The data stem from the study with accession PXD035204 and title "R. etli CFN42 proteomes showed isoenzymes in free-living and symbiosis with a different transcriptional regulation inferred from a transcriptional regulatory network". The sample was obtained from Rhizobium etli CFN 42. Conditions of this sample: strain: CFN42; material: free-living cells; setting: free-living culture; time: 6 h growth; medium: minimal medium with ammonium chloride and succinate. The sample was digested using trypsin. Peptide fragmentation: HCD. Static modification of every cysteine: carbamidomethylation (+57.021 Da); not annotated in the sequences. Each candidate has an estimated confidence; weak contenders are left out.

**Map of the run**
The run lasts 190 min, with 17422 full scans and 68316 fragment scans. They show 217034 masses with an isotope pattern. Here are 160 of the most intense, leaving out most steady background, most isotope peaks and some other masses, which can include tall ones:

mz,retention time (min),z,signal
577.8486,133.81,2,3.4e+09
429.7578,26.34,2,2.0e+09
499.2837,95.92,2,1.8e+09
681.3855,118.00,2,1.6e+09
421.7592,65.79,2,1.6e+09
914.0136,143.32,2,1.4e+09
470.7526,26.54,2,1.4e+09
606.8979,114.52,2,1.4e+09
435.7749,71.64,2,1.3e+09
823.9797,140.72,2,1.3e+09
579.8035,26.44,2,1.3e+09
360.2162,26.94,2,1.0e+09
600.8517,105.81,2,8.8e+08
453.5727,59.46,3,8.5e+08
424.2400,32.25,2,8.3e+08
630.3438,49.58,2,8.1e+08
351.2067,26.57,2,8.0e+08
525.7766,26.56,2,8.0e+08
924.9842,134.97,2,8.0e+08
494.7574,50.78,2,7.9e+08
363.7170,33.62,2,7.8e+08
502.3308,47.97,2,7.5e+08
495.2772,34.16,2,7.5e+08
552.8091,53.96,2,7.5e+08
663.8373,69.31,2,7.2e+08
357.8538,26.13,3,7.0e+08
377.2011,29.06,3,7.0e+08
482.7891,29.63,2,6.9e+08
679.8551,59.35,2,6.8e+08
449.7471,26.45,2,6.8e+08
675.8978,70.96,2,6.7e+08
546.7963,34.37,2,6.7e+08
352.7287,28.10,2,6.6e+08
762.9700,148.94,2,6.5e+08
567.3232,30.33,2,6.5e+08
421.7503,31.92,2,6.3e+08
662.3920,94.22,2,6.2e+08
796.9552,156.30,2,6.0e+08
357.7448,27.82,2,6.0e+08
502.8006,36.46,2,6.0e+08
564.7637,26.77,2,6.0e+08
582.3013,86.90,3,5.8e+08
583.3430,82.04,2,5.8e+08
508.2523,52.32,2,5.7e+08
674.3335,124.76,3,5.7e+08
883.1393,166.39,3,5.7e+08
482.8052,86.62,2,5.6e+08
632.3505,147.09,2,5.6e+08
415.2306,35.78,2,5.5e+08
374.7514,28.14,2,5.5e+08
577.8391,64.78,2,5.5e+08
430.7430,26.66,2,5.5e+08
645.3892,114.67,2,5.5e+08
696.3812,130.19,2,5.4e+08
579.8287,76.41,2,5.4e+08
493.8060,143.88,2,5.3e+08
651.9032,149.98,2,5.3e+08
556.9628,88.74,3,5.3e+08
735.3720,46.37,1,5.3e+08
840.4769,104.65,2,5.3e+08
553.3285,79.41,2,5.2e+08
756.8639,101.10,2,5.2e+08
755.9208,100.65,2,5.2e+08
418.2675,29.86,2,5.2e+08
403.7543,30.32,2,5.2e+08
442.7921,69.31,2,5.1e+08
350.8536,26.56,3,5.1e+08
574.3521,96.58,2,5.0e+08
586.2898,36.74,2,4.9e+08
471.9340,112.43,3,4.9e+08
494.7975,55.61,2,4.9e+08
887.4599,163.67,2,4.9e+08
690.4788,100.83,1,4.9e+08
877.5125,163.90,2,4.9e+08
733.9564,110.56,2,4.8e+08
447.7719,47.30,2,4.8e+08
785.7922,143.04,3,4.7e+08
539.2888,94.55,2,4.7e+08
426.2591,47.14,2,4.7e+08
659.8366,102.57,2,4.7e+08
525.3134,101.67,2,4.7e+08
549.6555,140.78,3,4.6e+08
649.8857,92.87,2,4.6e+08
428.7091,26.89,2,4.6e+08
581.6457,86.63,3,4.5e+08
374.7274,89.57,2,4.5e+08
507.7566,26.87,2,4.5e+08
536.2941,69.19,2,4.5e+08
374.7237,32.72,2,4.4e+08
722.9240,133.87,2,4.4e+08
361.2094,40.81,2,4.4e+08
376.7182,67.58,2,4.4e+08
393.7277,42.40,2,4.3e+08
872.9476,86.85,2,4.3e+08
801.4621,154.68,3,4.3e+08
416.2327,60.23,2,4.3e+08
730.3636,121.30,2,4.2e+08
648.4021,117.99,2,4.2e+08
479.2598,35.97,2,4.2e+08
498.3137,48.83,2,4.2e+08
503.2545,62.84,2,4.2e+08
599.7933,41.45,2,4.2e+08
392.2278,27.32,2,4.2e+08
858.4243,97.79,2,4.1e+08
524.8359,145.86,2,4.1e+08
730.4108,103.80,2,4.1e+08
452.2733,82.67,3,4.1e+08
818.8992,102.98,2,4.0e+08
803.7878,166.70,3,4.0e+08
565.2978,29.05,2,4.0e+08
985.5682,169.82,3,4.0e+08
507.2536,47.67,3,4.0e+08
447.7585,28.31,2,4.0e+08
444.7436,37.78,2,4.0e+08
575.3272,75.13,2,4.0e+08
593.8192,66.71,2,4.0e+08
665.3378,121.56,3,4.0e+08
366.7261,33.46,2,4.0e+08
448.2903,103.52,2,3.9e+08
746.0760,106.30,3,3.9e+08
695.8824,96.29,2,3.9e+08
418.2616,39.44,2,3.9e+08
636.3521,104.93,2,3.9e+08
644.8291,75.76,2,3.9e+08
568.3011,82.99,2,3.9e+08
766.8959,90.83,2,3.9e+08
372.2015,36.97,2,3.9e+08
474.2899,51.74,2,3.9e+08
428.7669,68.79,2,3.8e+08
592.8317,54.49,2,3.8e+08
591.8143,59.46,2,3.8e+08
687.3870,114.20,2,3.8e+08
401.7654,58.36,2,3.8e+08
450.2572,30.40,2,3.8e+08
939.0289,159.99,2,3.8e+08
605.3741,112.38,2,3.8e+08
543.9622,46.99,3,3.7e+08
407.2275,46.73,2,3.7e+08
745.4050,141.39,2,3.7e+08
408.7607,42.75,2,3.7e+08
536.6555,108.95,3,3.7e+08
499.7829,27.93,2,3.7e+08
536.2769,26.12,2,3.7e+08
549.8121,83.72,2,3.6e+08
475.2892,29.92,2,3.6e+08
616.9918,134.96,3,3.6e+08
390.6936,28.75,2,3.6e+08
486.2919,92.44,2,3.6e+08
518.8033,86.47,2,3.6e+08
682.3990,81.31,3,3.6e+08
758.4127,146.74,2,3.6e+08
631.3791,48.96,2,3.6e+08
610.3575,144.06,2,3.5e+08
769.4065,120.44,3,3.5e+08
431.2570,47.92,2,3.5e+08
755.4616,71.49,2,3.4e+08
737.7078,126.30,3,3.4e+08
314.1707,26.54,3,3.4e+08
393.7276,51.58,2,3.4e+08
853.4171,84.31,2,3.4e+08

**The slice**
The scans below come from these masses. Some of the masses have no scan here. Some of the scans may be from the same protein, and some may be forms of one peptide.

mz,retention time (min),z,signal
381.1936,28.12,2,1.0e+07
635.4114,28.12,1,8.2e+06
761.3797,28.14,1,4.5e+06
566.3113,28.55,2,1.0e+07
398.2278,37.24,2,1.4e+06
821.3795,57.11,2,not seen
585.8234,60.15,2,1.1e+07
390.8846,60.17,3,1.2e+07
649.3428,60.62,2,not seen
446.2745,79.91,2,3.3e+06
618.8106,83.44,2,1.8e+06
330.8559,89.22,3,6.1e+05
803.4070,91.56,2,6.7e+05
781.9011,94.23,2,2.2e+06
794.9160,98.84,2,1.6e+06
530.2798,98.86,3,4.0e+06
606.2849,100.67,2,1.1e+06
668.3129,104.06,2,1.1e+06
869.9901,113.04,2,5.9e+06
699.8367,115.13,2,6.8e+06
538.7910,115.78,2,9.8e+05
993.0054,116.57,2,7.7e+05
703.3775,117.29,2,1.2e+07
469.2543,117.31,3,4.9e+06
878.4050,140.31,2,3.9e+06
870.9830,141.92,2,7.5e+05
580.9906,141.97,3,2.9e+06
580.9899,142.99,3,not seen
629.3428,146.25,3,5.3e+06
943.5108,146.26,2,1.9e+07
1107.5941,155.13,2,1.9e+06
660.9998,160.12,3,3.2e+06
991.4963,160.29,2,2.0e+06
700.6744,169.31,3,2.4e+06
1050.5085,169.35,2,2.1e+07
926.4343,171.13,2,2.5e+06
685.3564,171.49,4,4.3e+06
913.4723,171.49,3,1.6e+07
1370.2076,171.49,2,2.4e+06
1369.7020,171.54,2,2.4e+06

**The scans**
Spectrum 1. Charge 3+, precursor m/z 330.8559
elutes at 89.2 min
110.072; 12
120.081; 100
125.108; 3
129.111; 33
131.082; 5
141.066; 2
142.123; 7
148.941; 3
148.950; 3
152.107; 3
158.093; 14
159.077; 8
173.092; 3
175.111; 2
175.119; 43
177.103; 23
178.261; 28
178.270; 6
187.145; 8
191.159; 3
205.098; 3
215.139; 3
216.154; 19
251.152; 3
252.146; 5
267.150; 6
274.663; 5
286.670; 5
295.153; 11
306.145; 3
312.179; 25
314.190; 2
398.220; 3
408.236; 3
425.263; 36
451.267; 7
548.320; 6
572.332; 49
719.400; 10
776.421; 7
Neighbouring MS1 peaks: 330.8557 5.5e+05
Leading candidate: LTGFFLHR - secure
Ion assignments: y1 +R = 175.119 | y2 +H = 312.179 | y3 +L = 425.263 | y4 +F = 572.332 | y4++ = 286.670 | y5 +F = 719.400 | y6 +G = 776.421 | b2 +LT = 215.139 | y1-NH3 = 158.093 | y2-NH3 = 295.153 | y3-NH3 = 408.236 | a2 = 187.145 | int TG-CO = 131.082 | int TG-H2O = 141.066 | int TG = 159.077 | int GF-CO = 177.103 | int GF = 205.098 | int LH = 251.152 | int TGF = 306.145 | int FLH = 398.220 | imm(H) = 110.072 | imm(F) = 120.081

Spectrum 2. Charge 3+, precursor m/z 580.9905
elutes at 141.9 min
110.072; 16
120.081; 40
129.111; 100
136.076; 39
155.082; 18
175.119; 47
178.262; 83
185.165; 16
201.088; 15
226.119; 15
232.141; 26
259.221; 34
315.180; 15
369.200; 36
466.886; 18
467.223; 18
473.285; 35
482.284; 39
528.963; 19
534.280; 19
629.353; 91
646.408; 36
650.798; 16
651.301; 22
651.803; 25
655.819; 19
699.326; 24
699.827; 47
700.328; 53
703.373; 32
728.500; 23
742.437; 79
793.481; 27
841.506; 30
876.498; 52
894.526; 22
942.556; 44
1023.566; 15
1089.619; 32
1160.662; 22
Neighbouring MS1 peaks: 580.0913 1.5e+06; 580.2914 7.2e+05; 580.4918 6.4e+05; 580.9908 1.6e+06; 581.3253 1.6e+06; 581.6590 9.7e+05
Leading candidate: VGPAANAAFTVIFIHGR - secure
Ion assignments: y1 +R = 175.119 | y2 +G = 232.141 | y3 +H = 369.200 | y4 +I = 482.284 | y5 +F = 629.353 | y5++ = 315.180 | y6 +I = 742.437 | y7 +V = 841.506 | y8 +T = 942.556 | y9 +F = 1089.619 | y10 +A = 1160.662 | y15+++ = 528.963 | int GPA = 226.119 | imm(H) = 110.072 | imm(F) = 120.081

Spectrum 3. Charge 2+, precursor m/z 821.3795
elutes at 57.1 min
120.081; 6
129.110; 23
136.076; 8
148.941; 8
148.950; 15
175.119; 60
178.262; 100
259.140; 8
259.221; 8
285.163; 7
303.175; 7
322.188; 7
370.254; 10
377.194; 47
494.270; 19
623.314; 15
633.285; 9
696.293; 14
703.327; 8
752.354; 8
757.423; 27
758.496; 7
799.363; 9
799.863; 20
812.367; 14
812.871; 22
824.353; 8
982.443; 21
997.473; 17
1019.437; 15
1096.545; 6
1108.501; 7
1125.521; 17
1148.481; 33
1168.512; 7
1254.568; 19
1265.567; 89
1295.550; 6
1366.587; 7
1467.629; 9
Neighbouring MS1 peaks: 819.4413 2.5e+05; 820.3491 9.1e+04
Leading candidate: YGRPGETEEEFATR - secure
Ion assignments: y1 +R = 175.119 | y4 +FAT = 494.270 | y5 +E = 623.314 | y6 +E = 752.354 | y8 +TE = 982.443 | y10 +GE = 1168.512 | y11 +P = 1265.567 | y11++ = 633.285 | b3 +YGR = 377.194 | b9 = 1019.437 | b10 +E = 1148.481 | b11 +F = 1295.550 | b12 +A = 1366.587 | b13 +T = 1467.629 | y2-NH3 = 259.140 | parent-H2O++ = 812.367 | parent-NH3++ = 812.871 | imm(F) = 120.081 | imm(Y) = 136.076

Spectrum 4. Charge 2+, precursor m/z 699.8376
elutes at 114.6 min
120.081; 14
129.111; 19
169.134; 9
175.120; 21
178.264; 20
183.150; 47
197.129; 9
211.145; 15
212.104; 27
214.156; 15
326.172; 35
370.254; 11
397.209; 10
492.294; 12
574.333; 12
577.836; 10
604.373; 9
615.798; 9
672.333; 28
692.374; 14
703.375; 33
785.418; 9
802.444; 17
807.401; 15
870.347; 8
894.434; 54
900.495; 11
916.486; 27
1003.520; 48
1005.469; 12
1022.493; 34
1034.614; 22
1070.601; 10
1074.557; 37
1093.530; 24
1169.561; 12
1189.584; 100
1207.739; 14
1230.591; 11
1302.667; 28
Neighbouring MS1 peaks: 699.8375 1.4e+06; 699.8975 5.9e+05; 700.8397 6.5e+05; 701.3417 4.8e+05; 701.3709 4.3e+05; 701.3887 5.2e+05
Leading candidate: GTAFQSDAEGIFR - secure
Ion assignments: y1 +R = 175.120 | y4 +GIF = 492.294 | y6 +AE = 692.374 | y7 +D = 807.401 | y8 +S = 894.434 | y9 +Q = 1022.493 | y10 +F = 1169.561 | y9-NH3 = 1005.469 | b3-H2O = 212.104 | imm(F) = 120.081

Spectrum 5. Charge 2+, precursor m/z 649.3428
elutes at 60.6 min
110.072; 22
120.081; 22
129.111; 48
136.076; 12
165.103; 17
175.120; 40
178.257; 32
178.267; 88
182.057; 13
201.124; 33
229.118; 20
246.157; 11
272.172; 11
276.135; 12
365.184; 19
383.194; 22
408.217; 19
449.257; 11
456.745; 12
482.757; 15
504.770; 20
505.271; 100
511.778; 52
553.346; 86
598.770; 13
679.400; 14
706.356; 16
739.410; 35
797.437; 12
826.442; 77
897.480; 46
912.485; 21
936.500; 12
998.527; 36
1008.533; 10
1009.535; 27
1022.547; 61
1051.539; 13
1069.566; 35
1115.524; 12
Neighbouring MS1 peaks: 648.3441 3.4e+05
Leading candidate: EVATASGEPPIAR - secure
Ion assignments: y1 +R = 175.120 | y2 +A = 246.157 | y5 +PPI = 553.346 | y7 +GE = 739.410 | y8 +S = 826.442 | y9 +A = 897.480 | y10 +T = 998.527 | y11 +A = 1069.566 | b2 +EV = 229.118 | b4-H2O = 383.194 | a2 = 201.124

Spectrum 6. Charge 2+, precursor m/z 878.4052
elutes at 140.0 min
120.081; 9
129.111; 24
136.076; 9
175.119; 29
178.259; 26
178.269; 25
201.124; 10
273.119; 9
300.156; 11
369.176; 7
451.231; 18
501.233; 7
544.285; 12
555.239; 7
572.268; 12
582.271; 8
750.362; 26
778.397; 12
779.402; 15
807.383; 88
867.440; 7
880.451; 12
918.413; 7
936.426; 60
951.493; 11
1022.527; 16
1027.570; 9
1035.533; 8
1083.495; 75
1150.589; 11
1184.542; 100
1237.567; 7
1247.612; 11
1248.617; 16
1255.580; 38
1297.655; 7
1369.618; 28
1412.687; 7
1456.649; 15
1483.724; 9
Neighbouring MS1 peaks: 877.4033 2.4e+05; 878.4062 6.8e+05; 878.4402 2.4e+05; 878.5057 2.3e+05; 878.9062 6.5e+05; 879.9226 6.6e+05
Leading candidate: ADLSNATFEGPAMFER - secure
Ion assignments: y1 +R = 175.119 | y3 +FE = 451.231 | y4 +M = 582.271 | y6 +PA = 750.362 | y7 +G = 807.383 | y8 +E = 936.426 | y9 +F = 1083.495 | y10 +T = 1184.542 | y11 +A = 1255.580 | y12 +N = 1369.618 | y13 +S = 1456.649 | b3 +ADL = 300.156 | b5 +SN = 501.233 | b6 +A = 572.268 | y8-H2O = 918.413 | y11-H2O = 1237.567 | b4-H2O = 369.176 | b6-NH3 = 555.239 | int LS = 201.124 | int SNA = 273.119 | imm(F) = 120.081

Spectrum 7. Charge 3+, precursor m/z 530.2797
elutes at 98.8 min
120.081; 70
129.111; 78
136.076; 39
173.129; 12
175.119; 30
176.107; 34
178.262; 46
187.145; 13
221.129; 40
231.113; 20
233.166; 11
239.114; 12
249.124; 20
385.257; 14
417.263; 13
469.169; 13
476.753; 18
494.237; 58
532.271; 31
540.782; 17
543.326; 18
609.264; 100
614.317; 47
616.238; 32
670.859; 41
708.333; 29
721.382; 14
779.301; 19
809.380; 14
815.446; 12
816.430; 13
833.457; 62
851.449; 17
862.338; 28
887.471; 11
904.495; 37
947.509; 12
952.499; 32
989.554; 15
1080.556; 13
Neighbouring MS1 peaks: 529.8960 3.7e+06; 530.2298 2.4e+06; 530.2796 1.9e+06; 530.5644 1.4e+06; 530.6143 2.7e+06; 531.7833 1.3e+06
Leading candidate: FTLFQTGNHGTPIR - secure
Ion assignments: y1 +R = 175.119 | y3 +PI = 385.257 | y5 +GT = 543.326 | y8 +GNH = 851.449 | y9 +T = 952.499 | y9++ = 476.753 | y10 +Q = 1080.556 | y10++ = 540.782 | y11++ +F = 614.317 | y12++ +L = 670.859 | y13++ +T = 721.382 | b2 +FT = 249.124 | y10-NH3++ = 532.271 | b2-H2O = 231.113 | a2 = 221.129 | imm(F) = 120.081
Probably co-isolated: THDDFYTVDGFDR [z=3] - b2 = 239.114 | b4 = 469.169 | y4 = 494.237 | y5 = 609.264 | b5 = 616.238 | y6 = 708.333 | b6 = 779.301 | y7 = 809.380

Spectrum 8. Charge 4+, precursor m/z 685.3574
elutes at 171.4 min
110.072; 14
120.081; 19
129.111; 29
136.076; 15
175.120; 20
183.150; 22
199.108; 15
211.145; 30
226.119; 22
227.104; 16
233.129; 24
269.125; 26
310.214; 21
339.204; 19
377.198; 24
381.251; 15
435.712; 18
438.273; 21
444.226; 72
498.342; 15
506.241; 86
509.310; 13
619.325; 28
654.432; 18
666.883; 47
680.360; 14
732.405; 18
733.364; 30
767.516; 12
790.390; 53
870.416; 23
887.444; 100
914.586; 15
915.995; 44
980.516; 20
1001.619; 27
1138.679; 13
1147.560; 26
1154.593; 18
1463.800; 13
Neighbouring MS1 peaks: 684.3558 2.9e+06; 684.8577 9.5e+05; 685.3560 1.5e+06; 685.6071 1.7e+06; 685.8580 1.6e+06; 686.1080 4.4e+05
Leading candidate: GAPLVALESTIITHGMPYPGNIEMAR - probable
Ion assignments: y1 +R = 175.120 | y3 +MA = 377.198 | y4 +E = 506.241 | y5 +I = 619.325 | y6 +N = 733.364 | y7 +G = 790.390 | y8 +P = 887.444 | y8++ = 444.226 | y10 +PY = 1147.560 | b3 +GAP = 226.119 | b4 +L = 339.204 | b5 +V = 438.273 | b6 +A = 509.310 | y8-NH3 = 870.416 | y8-NH3++ = 435.712 | int PL-CO = 183.150 | int PL = 211.145 | int PGN = 269.125 | int PLV = 310.214 | int APLV = 381.251 | imm(H) = 110.072 | imm(Y) = 136.076

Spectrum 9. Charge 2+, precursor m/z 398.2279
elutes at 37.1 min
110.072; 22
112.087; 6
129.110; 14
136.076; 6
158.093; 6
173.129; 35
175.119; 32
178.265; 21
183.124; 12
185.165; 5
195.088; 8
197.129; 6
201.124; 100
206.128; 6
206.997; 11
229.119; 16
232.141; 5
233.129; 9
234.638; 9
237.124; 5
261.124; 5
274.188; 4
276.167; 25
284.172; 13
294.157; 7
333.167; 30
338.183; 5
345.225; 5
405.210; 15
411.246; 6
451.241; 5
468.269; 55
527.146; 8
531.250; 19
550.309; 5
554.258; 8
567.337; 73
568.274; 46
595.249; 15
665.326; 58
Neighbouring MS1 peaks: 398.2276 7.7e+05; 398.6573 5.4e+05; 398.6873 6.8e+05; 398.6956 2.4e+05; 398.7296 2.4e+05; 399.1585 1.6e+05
Leading candidate: DIVGHVR - probable
Ion assignments: y1 +R = 175.119 | y2 +V = 274.188 | y3 +H = 411.246 | y4 +G = 468.269 | y4++ = 234.638 | y5 +V = 567.337 | y5++ = 284.172 | b2 +DI = 229.119 | y1-NH3 = 158.093 | y4-NH3 = 451.241 | y5-NH3 = 550.309 | a2 = 201.124 | int GH = 195.088 | int VGH = 294.157 | imm(H) = 110.072 | imm(R-NH3) = 112.087

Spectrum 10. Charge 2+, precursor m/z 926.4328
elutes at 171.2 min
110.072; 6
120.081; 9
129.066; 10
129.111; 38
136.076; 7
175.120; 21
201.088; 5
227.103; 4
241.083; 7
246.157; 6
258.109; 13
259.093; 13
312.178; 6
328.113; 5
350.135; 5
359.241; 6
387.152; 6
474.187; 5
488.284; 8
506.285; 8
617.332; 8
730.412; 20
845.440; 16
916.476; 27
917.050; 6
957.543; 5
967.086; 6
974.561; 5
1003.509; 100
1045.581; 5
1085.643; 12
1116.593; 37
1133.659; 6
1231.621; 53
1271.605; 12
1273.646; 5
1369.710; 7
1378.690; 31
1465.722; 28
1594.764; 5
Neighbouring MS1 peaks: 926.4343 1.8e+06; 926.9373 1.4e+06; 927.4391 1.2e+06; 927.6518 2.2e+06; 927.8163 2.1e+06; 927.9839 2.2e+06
Leading candidate: GAEESFDISADLEELAR - secure
Ion assignments: y1 +R = 175.120 | y2 +A = 246.157 | y3 +L = 359.241 | y4 +E = 488.284 | y5 +E = 617.332 | y6 +L = 730.412 | y7 +D = 845.440 | y8 +A = 916.476 | y9 +S = 1003.509 | y10 +I = 1116.593 | y11 +D = 1231.621 | y12 +F = 1378.690 | y13 +S = 1465.722 | y14 +E = 1594.764 | b2 +GA = 129.066 | b3 +E = 258.109 | b4 +E = 387.152 | b5 +S = 474.187 | int AE = 201.088 | int EE-H2O = 241.083 | int EE = 259.093 | int SFD = 350.135 | imm(F) = 120.081

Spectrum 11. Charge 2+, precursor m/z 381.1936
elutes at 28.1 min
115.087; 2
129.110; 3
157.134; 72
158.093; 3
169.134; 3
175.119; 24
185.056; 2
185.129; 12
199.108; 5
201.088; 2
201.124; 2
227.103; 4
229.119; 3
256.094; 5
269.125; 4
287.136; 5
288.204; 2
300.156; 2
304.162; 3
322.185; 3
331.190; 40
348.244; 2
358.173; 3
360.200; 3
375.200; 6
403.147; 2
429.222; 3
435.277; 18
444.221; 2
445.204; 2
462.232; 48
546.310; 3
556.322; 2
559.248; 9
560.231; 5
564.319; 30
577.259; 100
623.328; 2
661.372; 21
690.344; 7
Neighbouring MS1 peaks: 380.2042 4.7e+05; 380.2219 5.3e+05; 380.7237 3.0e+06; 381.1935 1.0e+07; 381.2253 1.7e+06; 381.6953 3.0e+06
Leading candidate: ALDSAER - secure
Ion assignments: y1 +R = 175.119 | y2 +E = 304.162 | y3 +A = 375.200 | y4 +S = 462.232 | y5 +D = 577.259 | y6 +L = 690.344 | b2 +AL = 185.129 | b3 +D = 300.156 | y1-NH3 = 158.093 | y2-NH3 = 287.136 | y3-NH3 = 358.173 | y4-H2O = 444.221 | y4-NH3 = 445.204 | y5-H2O = 559.248 | y5-NH3 = 560.231 | a2 = 157.134 | int AE = 201.088 | int LD-CO = 201.124 | int LD = 229.119 | int DSAE = 403.147

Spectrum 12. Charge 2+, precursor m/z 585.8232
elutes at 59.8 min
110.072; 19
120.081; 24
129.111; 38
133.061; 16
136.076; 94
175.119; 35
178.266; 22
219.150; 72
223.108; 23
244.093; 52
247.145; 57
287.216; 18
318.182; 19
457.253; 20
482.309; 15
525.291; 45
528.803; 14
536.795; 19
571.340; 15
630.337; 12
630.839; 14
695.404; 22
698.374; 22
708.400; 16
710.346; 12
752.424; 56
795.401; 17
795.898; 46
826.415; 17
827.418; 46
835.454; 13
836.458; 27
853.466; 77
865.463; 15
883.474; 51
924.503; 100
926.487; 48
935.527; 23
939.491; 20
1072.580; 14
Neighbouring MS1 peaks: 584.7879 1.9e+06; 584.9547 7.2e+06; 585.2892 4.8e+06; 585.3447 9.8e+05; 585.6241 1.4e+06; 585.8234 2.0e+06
Leading candidate: VFATGGIGGVHR - secure
Ion assignments: y1 +R = 175.119 | y5 = 525.291 | y7 +GI = 695.404 | y8 +G = 752.424 | y9 +T = 853.466 | y10 +A = 924.503 | b2 +VF = 247.145 | b3 +A = 318.182 | y9-H2O = 835.454 | a2 = 219.150 | imm(H) = 110.072 | imm(F) = 120.081

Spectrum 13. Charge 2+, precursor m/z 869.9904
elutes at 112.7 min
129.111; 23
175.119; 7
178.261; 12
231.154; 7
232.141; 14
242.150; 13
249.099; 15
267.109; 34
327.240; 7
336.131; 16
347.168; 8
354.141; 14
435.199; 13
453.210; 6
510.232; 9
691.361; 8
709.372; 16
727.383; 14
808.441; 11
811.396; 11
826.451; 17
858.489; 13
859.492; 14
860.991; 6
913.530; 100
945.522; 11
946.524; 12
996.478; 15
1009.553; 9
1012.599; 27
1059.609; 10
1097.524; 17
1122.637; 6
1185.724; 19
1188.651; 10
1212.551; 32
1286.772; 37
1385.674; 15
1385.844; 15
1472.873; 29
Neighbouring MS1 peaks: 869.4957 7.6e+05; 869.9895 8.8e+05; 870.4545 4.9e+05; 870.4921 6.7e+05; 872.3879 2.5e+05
Leading candidate: no confident match

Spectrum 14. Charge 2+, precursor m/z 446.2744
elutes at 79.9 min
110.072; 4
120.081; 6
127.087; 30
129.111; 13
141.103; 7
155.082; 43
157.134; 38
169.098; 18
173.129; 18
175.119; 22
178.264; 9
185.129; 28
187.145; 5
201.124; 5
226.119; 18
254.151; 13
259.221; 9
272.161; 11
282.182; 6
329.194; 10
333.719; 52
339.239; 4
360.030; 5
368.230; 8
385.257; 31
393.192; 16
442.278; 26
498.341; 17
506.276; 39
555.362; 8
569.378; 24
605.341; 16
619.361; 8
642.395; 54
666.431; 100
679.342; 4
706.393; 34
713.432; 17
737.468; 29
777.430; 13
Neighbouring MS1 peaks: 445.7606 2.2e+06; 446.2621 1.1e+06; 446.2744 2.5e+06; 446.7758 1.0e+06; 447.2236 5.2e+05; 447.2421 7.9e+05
Leading candidate: GPAPAIPLR - secure
Ion assignments: y1 +R = 175.119 | y3 +PL = 385.257 | y4 +I = 498.341 | y5 +A = 569.378 | y6 +P = 666.431 | y6++ = 333.719 | y7 +A = 737.468 | b2 +GP = 155.082 | b3 +A = 226.119 | y3-NH3 = 368.230 | a2 = 127.087 | int PA-CO = 141.103 | int AI-CO = 157.134 | int PA = 169.098 | int AI = 185.129 | int PAI = 282.182

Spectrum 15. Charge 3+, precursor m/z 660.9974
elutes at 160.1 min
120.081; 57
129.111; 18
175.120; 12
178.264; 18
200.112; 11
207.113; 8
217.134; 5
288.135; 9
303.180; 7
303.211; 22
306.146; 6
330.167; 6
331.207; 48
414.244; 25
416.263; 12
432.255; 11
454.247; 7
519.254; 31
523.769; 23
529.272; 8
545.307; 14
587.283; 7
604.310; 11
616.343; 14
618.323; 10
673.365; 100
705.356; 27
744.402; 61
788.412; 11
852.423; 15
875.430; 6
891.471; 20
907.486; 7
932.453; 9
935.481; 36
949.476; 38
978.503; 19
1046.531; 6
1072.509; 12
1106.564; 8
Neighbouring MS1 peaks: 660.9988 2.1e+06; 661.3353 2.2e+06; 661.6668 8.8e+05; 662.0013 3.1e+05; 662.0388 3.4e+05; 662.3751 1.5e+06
Leading candidate: ASFANIAAEGASFAGAELQR - secure
Ion assignments: y1 +R = 175.120 | y2 +Q = 303.180 | y3 +L = 416.263 | y4 +E = 545.307 | y5 +A = 616.343 | y6 +G = 673.365 | y7 +A = 744.402 | y8 +F = 891.471 | y9 +S = 978.503 | y11 +GA = 1106.564 | b3 +ASF = 306.146 | b6 +ANI = 604.310 | b9 +AAE = 875.430 | b10 +G = 932.453 | b3-H2O = 288.135 | b6-NH3 = 587.283 | b12-H2O = 1072.509 | imm(F) = 120.081
Probably co-isolated: FLLHYNFPPFSVGETGR [z=3] - y5 = 519.254 | y6 = 618.323 | y7 = 705.356 | b6 = 788.412 | y8 = 852.423 | b7 = 935.481 | y9 = 949.476 | y10 = 1046.531

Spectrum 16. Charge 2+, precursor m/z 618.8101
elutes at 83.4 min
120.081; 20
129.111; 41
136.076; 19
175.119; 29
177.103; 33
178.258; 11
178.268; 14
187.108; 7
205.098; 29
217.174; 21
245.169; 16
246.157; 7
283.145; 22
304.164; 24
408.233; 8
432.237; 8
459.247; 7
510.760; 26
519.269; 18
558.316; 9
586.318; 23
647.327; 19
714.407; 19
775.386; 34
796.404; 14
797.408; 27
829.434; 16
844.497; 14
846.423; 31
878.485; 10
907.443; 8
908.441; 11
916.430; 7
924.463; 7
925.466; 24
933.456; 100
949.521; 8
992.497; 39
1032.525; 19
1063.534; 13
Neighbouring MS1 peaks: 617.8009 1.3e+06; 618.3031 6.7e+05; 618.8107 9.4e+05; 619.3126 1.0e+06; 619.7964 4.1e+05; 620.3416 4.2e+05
Leading candidate: GFVSAQQSWAR - secure
Ion assignments: y1 +R = 175.119 | y2 +A = 246.157 | y3 +W = 432.237 | y4 +S = 519.269 | y5 +Q = 647.327 | y6 +Q = 775.386 | y7 +A = 846.423 | y8 +S = 933.456 | y9 +V = 1032.525 | b2 +GF = 205.098 | b3 +V = 304.164 | y8-NH3 = 916.430 | a2 = 177.103 | int VS = 187.108 | imm(F) = 120.081

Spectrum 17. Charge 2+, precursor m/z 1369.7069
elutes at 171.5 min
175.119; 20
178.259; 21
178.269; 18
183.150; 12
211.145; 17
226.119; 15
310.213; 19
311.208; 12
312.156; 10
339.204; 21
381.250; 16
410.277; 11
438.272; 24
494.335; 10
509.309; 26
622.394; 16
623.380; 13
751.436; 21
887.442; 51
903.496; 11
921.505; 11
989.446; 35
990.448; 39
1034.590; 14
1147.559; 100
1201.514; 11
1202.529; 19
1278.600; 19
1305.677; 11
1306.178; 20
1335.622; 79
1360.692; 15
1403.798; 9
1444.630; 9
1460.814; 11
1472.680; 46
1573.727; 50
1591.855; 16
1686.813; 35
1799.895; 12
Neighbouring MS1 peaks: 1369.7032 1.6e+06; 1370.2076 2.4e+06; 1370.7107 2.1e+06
The same neutral mass as scan 8, in a different charge state and at about the same time. Recurring here: scan 8's b3, b4, b5, b6, y1, y8 and y10.
Leading candidate: GAPLVALESTIITHGMPYPGNIEMAR - secure
Ion assignments: y1 +R = 175.119 | y8 = 887.442 | y10 +PY = 1147.559 | y11 +M = 1278.600 | y12 +G = 1335.622 | y13 +H = 1472.680 | y14 +T = 1573.727 | y15 +I = 1686.813 | y16 +I = 1799.895 | y24++ = 1305.677 | b3 +GAP = 226.119 | b4 +L = 339.204 | b5 +V = 438.272 | b6 +A = 509.309 | b7 +L = 622.394 | b8 +E = 751.436 | b14 = 1403.798 | b15 +G = 1460.814 | b16 +M = 1591.855 | b10-H2O = 921.505 | b11-H2O = 1034.590 | a4 = 311.208 | a5 = 410.277 | parent-H2O++ = 1360.692 | int PL-CO = 183.150 | int PL = 211.145 | int PLV = 310.213 | int APLV = 381.250 | int PLVAL = 494.335 | int PLVALE = 623.380 | y24++ isotope = 1306.178

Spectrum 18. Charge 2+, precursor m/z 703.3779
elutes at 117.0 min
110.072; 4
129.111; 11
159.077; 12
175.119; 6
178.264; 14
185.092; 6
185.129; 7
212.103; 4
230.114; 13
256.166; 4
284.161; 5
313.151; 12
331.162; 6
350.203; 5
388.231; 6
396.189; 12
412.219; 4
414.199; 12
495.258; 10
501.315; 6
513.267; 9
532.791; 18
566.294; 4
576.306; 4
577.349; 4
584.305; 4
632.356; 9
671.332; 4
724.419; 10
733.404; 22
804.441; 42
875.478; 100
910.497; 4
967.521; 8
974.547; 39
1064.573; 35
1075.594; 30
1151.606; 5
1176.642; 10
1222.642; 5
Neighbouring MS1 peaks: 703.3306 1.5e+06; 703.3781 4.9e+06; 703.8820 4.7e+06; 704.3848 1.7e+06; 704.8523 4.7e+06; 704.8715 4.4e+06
Leading candidate: TGATTVAATMIAAAR - secure
Ion assignments: y1 +R = 175.119 | y4 +AAA = 388.231 | y5 +I = 501.315 | y6 +M = 632.356 | y7 +T = 733.404 | y8 +A = 804.441 | y9 +A = 875.478 | y10 +V = 974.547 | y11 +T = 1075.594 | y12 +T = 1176.642 | b2 +TG = 159.077 | b3 +A = 230.114 | b4 +T = 331.162 | b3-H2O = 212.103 | b4-H2O = 313.151 | b5-H2O = 414.199 | b6-H2O = 513.267 | b7-H2O = 584.305 | int IA = 185.129 | int IAA = 256.166

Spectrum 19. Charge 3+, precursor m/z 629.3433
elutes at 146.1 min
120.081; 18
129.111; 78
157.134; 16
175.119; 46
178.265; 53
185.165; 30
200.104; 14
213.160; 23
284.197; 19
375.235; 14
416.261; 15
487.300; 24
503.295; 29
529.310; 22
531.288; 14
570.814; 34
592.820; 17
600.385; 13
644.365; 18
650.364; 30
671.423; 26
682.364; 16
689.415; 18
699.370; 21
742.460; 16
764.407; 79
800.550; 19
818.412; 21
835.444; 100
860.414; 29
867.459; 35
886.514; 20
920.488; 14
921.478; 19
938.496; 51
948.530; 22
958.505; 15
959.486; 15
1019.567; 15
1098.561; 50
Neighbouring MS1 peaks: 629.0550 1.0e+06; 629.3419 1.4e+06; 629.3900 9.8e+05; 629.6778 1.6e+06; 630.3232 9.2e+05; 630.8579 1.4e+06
Leading candidate: SPLSLNSPAAIANFQTVR - secure
Ion assignments: y1 +R = 175.119 | y3 +TV = 375.235 | y4 +Q = 503.295 | y5 +F = 650.364 | y6 +N = 764.407 | y7 +A = 835.444 | y8 +I = 948.530 | y9 +A = 1019.567 | b7 = 699.370 | b9 +PA = 867.459 | b10 +A = 938.496 | y7-NH3 = 818.412 | b10-H2O = 920.488 | b10-NH3 = 921.478 | imm(F) = 120.081

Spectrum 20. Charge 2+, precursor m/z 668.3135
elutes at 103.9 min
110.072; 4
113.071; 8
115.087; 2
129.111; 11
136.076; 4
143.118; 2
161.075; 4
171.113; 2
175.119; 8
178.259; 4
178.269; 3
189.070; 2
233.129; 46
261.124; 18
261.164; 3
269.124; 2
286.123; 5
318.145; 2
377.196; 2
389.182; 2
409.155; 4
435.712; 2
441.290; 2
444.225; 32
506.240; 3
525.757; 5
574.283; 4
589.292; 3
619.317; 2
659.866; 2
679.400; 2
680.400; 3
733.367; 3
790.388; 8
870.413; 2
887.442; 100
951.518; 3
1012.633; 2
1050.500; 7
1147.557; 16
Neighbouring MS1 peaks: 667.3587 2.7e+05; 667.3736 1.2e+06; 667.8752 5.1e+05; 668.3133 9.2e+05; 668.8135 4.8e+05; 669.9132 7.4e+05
Against scan 17, the neutral mass is about 1402.79 Da lighter. The peaks in common include scan 17's y1, y8 and y10. Moved by the same mass: that scan's b16 to 189.070 (b2 here).
Leading candidate: GMPYPGNIEMAR - secure
Ion assignments: y1 +R = 175.119 | y3 +MA = 377.196 | y4 +E = 506.240 | y6 +NI = 733.367 | y7 +G = 790.388 | y8 +P = 887.442 | y8++ = 444.225 | y9 +Y = 1050.500 | y9++ = 525.757 | y10 +P = 1147.557 | y10++ = 574.283 | b2 +GM = 189.070 | b3 +P = 286.123 | y8-NH3 = 870.413 | y8-NH3++ = 435.712 | a2 = 161.075 | int PY-CO = 233.129 | int PY = 261.124 | int PGN = 269.124 | int YPG = 318.145 | imm(Y) = 136.076

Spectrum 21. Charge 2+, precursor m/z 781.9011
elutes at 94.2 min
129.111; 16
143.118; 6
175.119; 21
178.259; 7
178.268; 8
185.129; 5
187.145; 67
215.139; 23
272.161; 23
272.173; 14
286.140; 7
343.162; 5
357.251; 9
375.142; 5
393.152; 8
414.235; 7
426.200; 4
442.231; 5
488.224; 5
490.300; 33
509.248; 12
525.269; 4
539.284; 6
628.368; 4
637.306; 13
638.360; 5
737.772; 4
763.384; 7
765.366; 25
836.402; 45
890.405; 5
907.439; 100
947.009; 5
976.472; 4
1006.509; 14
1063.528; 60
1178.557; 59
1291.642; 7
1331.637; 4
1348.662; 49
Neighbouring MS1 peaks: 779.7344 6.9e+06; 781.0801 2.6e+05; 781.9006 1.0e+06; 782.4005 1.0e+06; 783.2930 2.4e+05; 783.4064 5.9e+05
Leading candidate: TIGLDGVAAQQGNYR - secure
Ion assignments: y1 +R = 175.119 | y4 +GNY = 509.248 | y5 +Q = 637.306 | y6 +Q = 765.366 | y7 +A = 836.402 | y8 +A = 907.439 | y9 +V = 1006.509 | y10 +G = 1063.528 | y11 +D = 1178.557 | y12 +L = 1291.642 | y13 +G = 1348.662 | b2 +TI = 215.139 | b3 +G = 272.161 | y8-NH3 = 890.405 | y13-NH3 = 1331.637 | b6-H2O = 539.284 | a2 = 187.145 | int GLD = 286.140 | int GLDG = 343.162

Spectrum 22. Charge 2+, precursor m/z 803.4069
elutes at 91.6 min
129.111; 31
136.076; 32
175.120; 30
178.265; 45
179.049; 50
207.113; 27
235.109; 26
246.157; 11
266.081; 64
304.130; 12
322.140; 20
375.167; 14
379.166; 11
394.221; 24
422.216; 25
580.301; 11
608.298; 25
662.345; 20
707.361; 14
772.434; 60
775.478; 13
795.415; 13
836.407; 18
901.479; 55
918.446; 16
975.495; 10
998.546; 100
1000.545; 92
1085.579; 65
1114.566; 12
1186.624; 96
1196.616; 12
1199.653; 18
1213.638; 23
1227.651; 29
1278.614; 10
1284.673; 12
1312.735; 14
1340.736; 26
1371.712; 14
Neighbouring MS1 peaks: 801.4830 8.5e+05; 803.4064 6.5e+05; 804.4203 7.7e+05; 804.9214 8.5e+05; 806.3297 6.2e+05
Leading candidate: YASAQSPGRPVILSC - secure
Ion assignments: y1 +C = 179.049 | y2 +S = 266.081 | y3 +L = 379.166 | y9 = 998.546 | y10 +S = 1085.579 | y11 +Q = 1213.638 | y12 +A = 1284.673 | y13 +S = 1371.712 | b2 +YA = 235.109 | b3 +S = 322.140 | b9 = 918.446 | b11 +PV = 1114.566 | b12 +I = 1227.651 | b13 +L = 1340.736 | y11-NH3 = 1196.616 | b3-H2O = 304.130 | b4-H2O = 375.167 | a2 = 207.113 | a12 = 1199.653 | a13 = 1312.735 | imm(Y) = 136.076

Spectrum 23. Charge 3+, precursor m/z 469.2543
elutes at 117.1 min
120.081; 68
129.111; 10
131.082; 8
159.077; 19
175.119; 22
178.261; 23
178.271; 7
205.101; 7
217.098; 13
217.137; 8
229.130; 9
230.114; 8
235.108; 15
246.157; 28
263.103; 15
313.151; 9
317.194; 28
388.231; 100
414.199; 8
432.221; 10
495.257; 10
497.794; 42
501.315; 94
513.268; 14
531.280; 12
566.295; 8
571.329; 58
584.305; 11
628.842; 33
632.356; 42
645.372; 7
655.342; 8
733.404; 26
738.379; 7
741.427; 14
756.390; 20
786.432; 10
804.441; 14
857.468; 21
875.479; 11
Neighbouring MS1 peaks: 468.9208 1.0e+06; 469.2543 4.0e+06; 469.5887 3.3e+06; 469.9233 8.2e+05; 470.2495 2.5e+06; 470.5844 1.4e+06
The same neutral mass as scan 18, at another charge and at about the same time. Recurring here: scan 18's b3, y1, y4, y5, y6, y7, y8 and y9.
Leading candidate: TGATTVAATMIAAAR - secure
Ion assignments: y1 +R = 175.119 | y2 +A = 246.157 | y3 +A = 317.194 | y4 +A = 388.231 | y5 +I = 501.315 | y6 +M = 632.356 | y7 +T = 733.404 | y8 +A = 804.441 | y9 +A = 875.479 | b2 +TG = 159.077 | b3 +A = 230.114 | b6 +TTV = 531.280 | y2-NH3 = 229.130 | y8-H2O = 786.432 | y9-H2O = 857.468 | b4-H2O = 313.151 | b5-H2O = 414.199 | b6-H2O = 513.268 | b7-H2O = 584.305 | b8-H2O = 655.342 | b9-H2O = 756.390 | a2 = 131.082

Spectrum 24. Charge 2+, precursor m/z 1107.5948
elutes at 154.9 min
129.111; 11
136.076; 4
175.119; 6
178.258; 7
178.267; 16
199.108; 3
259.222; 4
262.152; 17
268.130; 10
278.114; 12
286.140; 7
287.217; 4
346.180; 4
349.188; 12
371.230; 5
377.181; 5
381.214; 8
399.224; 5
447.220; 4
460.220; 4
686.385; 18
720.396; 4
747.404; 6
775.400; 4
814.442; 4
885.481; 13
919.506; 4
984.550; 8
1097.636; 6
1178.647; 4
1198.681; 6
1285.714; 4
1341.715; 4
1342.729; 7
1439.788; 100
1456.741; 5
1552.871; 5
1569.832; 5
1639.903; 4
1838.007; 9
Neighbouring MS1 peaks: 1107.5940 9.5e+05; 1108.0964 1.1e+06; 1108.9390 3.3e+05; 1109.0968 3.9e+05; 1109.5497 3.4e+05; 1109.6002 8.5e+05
Leading candidate: YGGVPTSLPGSTLVAQPVLDSR - secure
Ion assignments: y1 +R = 175.119 | y2 +S = 262.152 | y6 = 686.385 | y7 +Q = 814.442 | y8 +A = 885.481 | y9 +V = 984.550 | y10 +L = 1097.636 | y11 +T = 1198.681 | y12 +S = 1285.714 | y13 +G = 1342.729 | y14 +P = 1439.788 | y14++ = 720.396 | y15 +L = 1552.871 | y16 +S = 1639.903 | y18++ +PT = 919.506 | b3 +YGG = 278.114 | b4 +V = 377.181 | b8 = 775.400 | b19 = 1838.007 | a4 = 349.188 | a8 = 747.404 | int PT = 199.108 | int PTS-H2O = 268.130 | int PTS = 286.140 | int PTSL = 399.224 | imm(Y) = 136.076

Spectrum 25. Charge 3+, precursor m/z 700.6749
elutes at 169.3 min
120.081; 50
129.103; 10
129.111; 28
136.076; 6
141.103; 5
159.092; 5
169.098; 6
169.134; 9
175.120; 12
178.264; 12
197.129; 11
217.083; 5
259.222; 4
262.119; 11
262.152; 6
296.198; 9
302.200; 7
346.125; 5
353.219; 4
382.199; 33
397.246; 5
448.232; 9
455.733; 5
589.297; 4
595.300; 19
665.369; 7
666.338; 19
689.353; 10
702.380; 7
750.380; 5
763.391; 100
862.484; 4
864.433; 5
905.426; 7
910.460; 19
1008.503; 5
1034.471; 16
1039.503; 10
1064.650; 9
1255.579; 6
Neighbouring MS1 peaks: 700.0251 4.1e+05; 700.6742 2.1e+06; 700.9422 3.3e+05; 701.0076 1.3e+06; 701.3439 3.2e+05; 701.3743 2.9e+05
Leading candidate: GVPVVTYESEEFPAFWSR - secure
Ion assignments: y1 +R = 175.120 | y2 +S = 262.152 | y3 +W = 448.232 | y4 +F = 595.300 | y5 +A = 666.338 | y6 +P = 763.391 | y6++ = 382.199 | y7 +F = 910.460 | y7++ = 455.733 | y8 +E = 1039.503 | y10 +SE = 1255.579 | b4 = 353.219 | a2 = 129.103 | int PA-CO = 141.103 | int PA = 169.098 | int VP-CO = 169.134 | int VP = 197.129 | int ES = 217.083 | int VPV = 296.198 | int ESE = 346.125 | int PVVT = 397.246 | int PVVTYE = 689.353 | imm(F) = 120.081 | imm(Y) = 136.076 | imm(W) = 159.092

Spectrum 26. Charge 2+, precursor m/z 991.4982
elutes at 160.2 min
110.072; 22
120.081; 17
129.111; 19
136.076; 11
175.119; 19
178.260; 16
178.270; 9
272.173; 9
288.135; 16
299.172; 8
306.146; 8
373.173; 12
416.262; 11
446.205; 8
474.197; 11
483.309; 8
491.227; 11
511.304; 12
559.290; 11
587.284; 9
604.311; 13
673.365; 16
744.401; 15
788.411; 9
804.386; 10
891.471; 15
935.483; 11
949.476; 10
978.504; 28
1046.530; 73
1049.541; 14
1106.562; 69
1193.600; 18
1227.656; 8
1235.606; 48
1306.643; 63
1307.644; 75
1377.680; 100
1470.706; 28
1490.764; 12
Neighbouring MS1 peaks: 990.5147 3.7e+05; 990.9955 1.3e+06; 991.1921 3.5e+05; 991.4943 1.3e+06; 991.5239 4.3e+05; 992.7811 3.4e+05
Leading candidate: ASFANIAAEGASFAGAELQR at M+1 - secure
Ion assignments: y1 +R = 175.119 | y3 +LQ = 416.262 | y6 +GAE = 673.365 | y7 +A = 744.401 | y8 +F = 891.471 | y9 +S = 978.504 | y10 +A = 1049.541 | y11 +G = 1106.562 | y12 +E = 1235.606 | y13 +A = 1306.643 | y14 +A = 1377.680 | y15 +I = 1490.764 | b3 +ASF = 306.146 | b5 +AN = 491.227 | b6 +I = 604.311 | b3-H2O = 288.135 | b5-NH3 = 474.197 | b6-NH3 = 587.284 | int ANI = 299.172 | imm(F) = 120.081 | y13 isotope = 1307.644

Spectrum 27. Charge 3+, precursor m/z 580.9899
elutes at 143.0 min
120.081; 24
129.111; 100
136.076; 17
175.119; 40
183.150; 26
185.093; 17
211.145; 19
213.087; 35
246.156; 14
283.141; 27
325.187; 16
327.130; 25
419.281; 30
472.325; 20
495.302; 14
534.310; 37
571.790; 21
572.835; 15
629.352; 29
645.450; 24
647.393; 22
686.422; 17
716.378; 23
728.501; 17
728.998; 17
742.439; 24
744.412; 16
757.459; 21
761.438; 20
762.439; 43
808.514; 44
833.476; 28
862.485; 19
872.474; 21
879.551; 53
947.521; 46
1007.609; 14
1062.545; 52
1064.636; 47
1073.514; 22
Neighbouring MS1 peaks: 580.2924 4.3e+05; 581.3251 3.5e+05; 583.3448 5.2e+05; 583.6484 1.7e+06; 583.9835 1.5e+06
Same precursor as scan 2. The peaks in common include scan 2's y1, y5 and y6.
Leading candidate: VGPAANAAFTVIFIHGR - probable
Ion assignments: y1 +R = 175.119 | y5 = 629.352 | y6 +I = 742.439 | y14++ = 744.412 | b4 = 325.187 | imm(F) = 120.081

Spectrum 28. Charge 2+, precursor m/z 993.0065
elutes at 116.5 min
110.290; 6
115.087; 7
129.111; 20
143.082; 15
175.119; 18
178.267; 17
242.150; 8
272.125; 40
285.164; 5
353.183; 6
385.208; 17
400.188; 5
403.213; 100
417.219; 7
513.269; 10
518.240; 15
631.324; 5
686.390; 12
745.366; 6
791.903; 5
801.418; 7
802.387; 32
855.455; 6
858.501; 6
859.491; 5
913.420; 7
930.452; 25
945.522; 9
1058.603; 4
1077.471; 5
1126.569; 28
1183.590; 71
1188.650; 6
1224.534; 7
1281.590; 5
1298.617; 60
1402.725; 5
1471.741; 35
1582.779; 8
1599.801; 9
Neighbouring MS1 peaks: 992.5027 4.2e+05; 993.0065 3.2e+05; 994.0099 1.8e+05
Leading candidate: no confident match

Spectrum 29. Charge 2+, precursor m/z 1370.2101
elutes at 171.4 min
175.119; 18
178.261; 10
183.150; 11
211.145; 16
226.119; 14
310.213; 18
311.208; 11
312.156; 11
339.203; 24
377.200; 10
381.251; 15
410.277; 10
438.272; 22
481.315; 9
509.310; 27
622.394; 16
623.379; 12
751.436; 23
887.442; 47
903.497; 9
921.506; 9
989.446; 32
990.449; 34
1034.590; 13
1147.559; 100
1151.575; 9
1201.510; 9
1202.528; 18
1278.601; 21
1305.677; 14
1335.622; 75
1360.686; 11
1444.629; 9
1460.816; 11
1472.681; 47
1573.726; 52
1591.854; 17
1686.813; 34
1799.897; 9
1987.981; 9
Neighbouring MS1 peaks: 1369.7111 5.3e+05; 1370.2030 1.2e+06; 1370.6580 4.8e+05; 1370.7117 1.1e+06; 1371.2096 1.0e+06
Leading candidate: GAPLVALESTIITHGMPYPGNIEMAR at M+1 - secure
Ion assignments: y1 +R = 175.119 | y3 +MA = 377.200 | y8 = 887.442 | y10 +PY = 1147.559 | y11 +M = 1278.601 | y12 +G = 1335.622 | y13 +H = 1472.681 | y14 +T = 1573.726 | y15 +I = 1686.813 | y16 +I = 1799.897 | y18 +ST = 1987.981 | y24++ = 1305.677 | b3 +GAP = 226.119 | b4 +L = 339.203 | b5 +V = 438.272 | b6 +A = 509.310 | b7 +L = 622.394 | b8 +E = 751.436 | b15 = 1460.816 | b16 +M = 1591.854 | b10-H2O = 921.506 | b11-H2O = 1034.590 | a4 = 311.208 | a5 = 410.277 | a6 = 481.315 | int PL-CO = 183.150 | int PL = 211.145 | int PLV = 310.213 | int APLV = 381.251 | int PLVALE = 623.379

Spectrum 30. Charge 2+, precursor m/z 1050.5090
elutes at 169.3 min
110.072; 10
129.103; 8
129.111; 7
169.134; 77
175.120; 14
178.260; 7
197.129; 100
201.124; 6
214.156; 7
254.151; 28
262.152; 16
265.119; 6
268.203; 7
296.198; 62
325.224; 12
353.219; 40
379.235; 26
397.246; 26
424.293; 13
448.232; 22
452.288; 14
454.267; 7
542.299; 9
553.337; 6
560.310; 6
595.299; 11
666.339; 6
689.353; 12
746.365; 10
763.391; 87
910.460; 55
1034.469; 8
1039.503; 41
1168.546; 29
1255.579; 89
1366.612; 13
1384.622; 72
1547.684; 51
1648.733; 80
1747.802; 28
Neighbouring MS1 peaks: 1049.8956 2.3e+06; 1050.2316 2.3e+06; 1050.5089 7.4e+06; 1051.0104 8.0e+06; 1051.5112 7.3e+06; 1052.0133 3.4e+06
Same neutral mass as scan 25, at another charge and at about the same time. The peaks in common include scan 25's y2, y3, y4, y5, y6, y7, y8 and y10.
Leading candidate: GVPVVTYESEEFPAFWSR - secure
Ion assignments: y1 +R = 175.120 | y2 +S = 262.152 | y3 +W = 448.232 | y4 +F = 595.299 | y5 +A = 666.339 | y6 +P = 763.391 | y7 +F = 910.460 | y8 +E = 1039.503 | y9 +E = 1168.546 | y10 +S = 1255.579 | y11 +E = 1384.622 | y12 +Y = 1547.684 | y13 +T = 1648.733 | y14 +V = 1747.802 | b3 +GVP = 254.151 | b4 +V = 353.219 | b5 +V = 452.288 | b6 +T = 553.337 | y6-NH3 = 746.365 | y11-H2O = 1366.612 | a2 = 129.103 | a4 = 325.224 | a5 = 424.293 | int VP-CO = 169.134 | int VP = 197.129 | int VT = 201.124 | int TY = 265.119 | int VPV = 296.198 | int PVVT = 397.246 | int PVVTY = 560.310 | int PVVTYE = 689.353

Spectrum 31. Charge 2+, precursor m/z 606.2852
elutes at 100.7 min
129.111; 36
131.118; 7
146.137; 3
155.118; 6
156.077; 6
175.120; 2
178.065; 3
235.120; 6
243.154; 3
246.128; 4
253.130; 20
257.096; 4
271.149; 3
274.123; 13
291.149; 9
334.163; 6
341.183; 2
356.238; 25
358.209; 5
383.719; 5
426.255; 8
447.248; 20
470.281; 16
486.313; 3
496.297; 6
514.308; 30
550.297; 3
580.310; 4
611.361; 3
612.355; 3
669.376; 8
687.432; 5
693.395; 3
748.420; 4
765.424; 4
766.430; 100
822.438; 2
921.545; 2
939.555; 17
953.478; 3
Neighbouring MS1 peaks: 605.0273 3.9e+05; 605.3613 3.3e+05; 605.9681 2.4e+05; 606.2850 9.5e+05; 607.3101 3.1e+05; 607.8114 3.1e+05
Leading candidate: EEMEIYIER - probable
Ion assignments: y1 +R = 175.120 | y4 +YIE = 580.310 | y5 +I = 693.395 | y6 +E = 822.438 | y7 +M = 953.478

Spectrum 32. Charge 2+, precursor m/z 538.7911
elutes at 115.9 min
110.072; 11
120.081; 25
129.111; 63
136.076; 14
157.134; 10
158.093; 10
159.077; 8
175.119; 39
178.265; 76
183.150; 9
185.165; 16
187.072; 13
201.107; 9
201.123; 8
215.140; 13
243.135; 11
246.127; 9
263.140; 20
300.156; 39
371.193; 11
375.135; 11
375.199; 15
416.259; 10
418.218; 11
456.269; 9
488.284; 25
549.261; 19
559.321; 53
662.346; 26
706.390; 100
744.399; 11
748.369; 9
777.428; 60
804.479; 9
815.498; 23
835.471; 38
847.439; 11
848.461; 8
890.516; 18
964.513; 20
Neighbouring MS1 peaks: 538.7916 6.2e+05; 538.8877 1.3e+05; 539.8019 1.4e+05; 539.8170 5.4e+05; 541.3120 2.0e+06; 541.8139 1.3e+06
Leading candidate: ADLAFAIAER - secure
Ion assignments: y1 +R = 175.119 | y3 +AE = 375.199 | y4 +I = 488.284 | y5 +A = 559.321 | y6 +F = 706.390 | y7 +A = 777.428 | y8 +L = 890.516 | b2 +AD = 187.072 | b3 +L = 300.156 | b4 +A = 371.193 | y1-NH3 = 158.093 | a2 = 159.077 | imm(F) = 120.081

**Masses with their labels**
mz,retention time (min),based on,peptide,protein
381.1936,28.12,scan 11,ALDSAER,psuG
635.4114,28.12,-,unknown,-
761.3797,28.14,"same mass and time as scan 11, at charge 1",ALDSAER,psuG
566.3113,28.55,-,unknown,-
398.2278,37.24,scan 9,DIVGHVR,Probable adenosylmethionine--8-amino-7-oxononanoate aminotransferaseprotein (Q2K8A7)
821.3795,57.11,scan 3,YGRPGETEEEFATR,Probable adenosylmethionine--8-amino-7-oxononanoate aminotransferaseprotein (Q2K8A7)
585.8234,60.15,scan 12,VFATGGIGGVHR,psuG
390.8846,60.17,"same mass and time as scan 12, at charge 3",VFATGGIGGVHR,psuG
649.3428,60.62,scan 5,EVATASGEPPIAR,fliI
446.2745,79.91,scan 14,GPAPAIPLR,Acetyltransferase protein (Q2K4X7)
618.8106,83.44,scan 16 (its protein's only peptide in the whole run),GFVSAQQSWAR,prsD (rests on one peptide)
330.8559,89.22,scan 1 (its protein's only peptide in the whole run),LTGFFLHR,recO (rests on one peptide)
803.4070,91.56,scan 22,YASAQSPGRPVILSC,Hypothetical conserved protein (Q2K868)
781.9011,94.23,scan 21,TIGLDGVAAQQGNYR,Acetyltransferase protein (Q2K4X7)
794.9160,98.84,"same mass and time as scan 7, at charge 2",FTLFQTGNHGTPIR,Hypothetical conserved protein (Q2K868)
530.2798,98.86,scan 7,FTLFQTGNHGTPIR,Hypothetical conserved protein (Q2K868)
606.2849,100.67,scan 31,EEMEIYIER,psuG
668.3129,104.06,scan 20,GMPYPGNIEMAR,psuG
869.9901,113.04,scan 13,unknown,-
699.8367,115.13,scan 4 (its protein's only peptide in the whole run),GTAFQSDAEGIFR,"Probable sugar ABC transporter, substrate-binding protein (Q2K274) (rests on one peptide)"
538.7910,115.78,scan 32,ADLAFAIAER,psuG
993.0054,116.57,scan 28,unknown,-
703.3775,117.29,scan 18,TGATTVAATMIAAAR,psuG
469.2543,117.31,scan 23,TGATTVAATMIAAAR,psuG
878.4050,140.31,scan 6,ADLSNATFEGPAMFER,Hypothetical conserved protein (Q2KAU5)
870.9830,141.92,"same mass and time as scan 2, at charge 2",VGPAANAAFTVIFIHGR,Hypothetical conserved protein (Q2K868)
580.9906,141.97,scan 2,VGPAANAAFTVIFIHGR,Hypothetical conserved protein (Q2K868)
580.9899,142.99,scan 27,VGPAANAAFTVIFIHGR,Hypothetical conserved protein (Q2K868)
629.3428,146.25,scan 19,SPLSLNSPAAIANFQTVR,psuG
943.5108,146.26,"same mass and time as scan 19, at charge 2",SPLSLNSPAAIANFQTVR,psuG
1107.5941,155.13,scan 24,YGGVPTSLPGSTLVAQPVLDSR,Acetyltransferase protein (Q2K4X7)
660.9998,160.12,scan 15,ASFANIAAEGASFAGAELQR,Hypothetical conserved protein (Q2KAU5)
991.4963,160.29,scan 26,ASFANIAAEGASFAGAELQR at M+1,Hypothetical conserved protein (Q2KAU5)
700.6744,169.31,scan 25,GVPVVTYESEEFPAFWSR,psuG
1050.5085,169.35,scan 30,GVPVVTYESEEFPAFWSR,psuG
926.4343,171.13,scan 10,GAEESFDISADLEELAR,psuG
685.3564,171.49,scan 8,GAPLVALESTIITHGMPYPGNIEMAR,psuG
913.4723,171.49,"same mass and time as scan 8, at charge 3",GAPLVALESTIITHGMPYPGNIEMAR,psuG
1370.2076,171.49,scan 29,GAPLVALESTIITHGMPYPGNIEMAR at M+1,psuG
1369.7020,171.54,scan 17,GAPLVALESTIITHGMPYPGNIEMAR,psuG

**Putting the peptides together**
- Scans 2, 7, 22 and 27: 3 peptides of Hypothetical conserved protein (RHE_CH02187, Q2K868). These scans cover residues 110-126, 179-193 and 272-285 of its 299 residues.
- Scans 3 and 9: 2 peptides of Probable adenosylmethionine--8-amino-7-oxononanoate aminotransferaseprotein (RHE_CH02145, Q2K8A7). These scans cover residues 189-202 and 346-352 of its 460 residues.
- Scans 6, 15 and 26: 2 peptides of Hypothetical conserved protein (RHE_CH01236, Q2KAU5). These scans cover residues 106-125 and 166-181 of its 233 residues.
- Scans 8, 10, 11, 12, 17, 18, 19, 20, 23, 25, 29, 30, 31 and 32: 10 peptides of Pseudouridine-5'-phosphate glycosidase (psuG, Q2K7T1). These scans cover residues 24-49, 96-105, 107-121, 126-154, 181-198, 204-221 and 245-260 of its 308 residues.
- Scans 14, 21 and 24: 3 peptides of Acetyltransferase protein (RHE_CH03346, Q2K4X7). These scans cover residues 100-114, 127-148 and 263-271 of its 282 residues.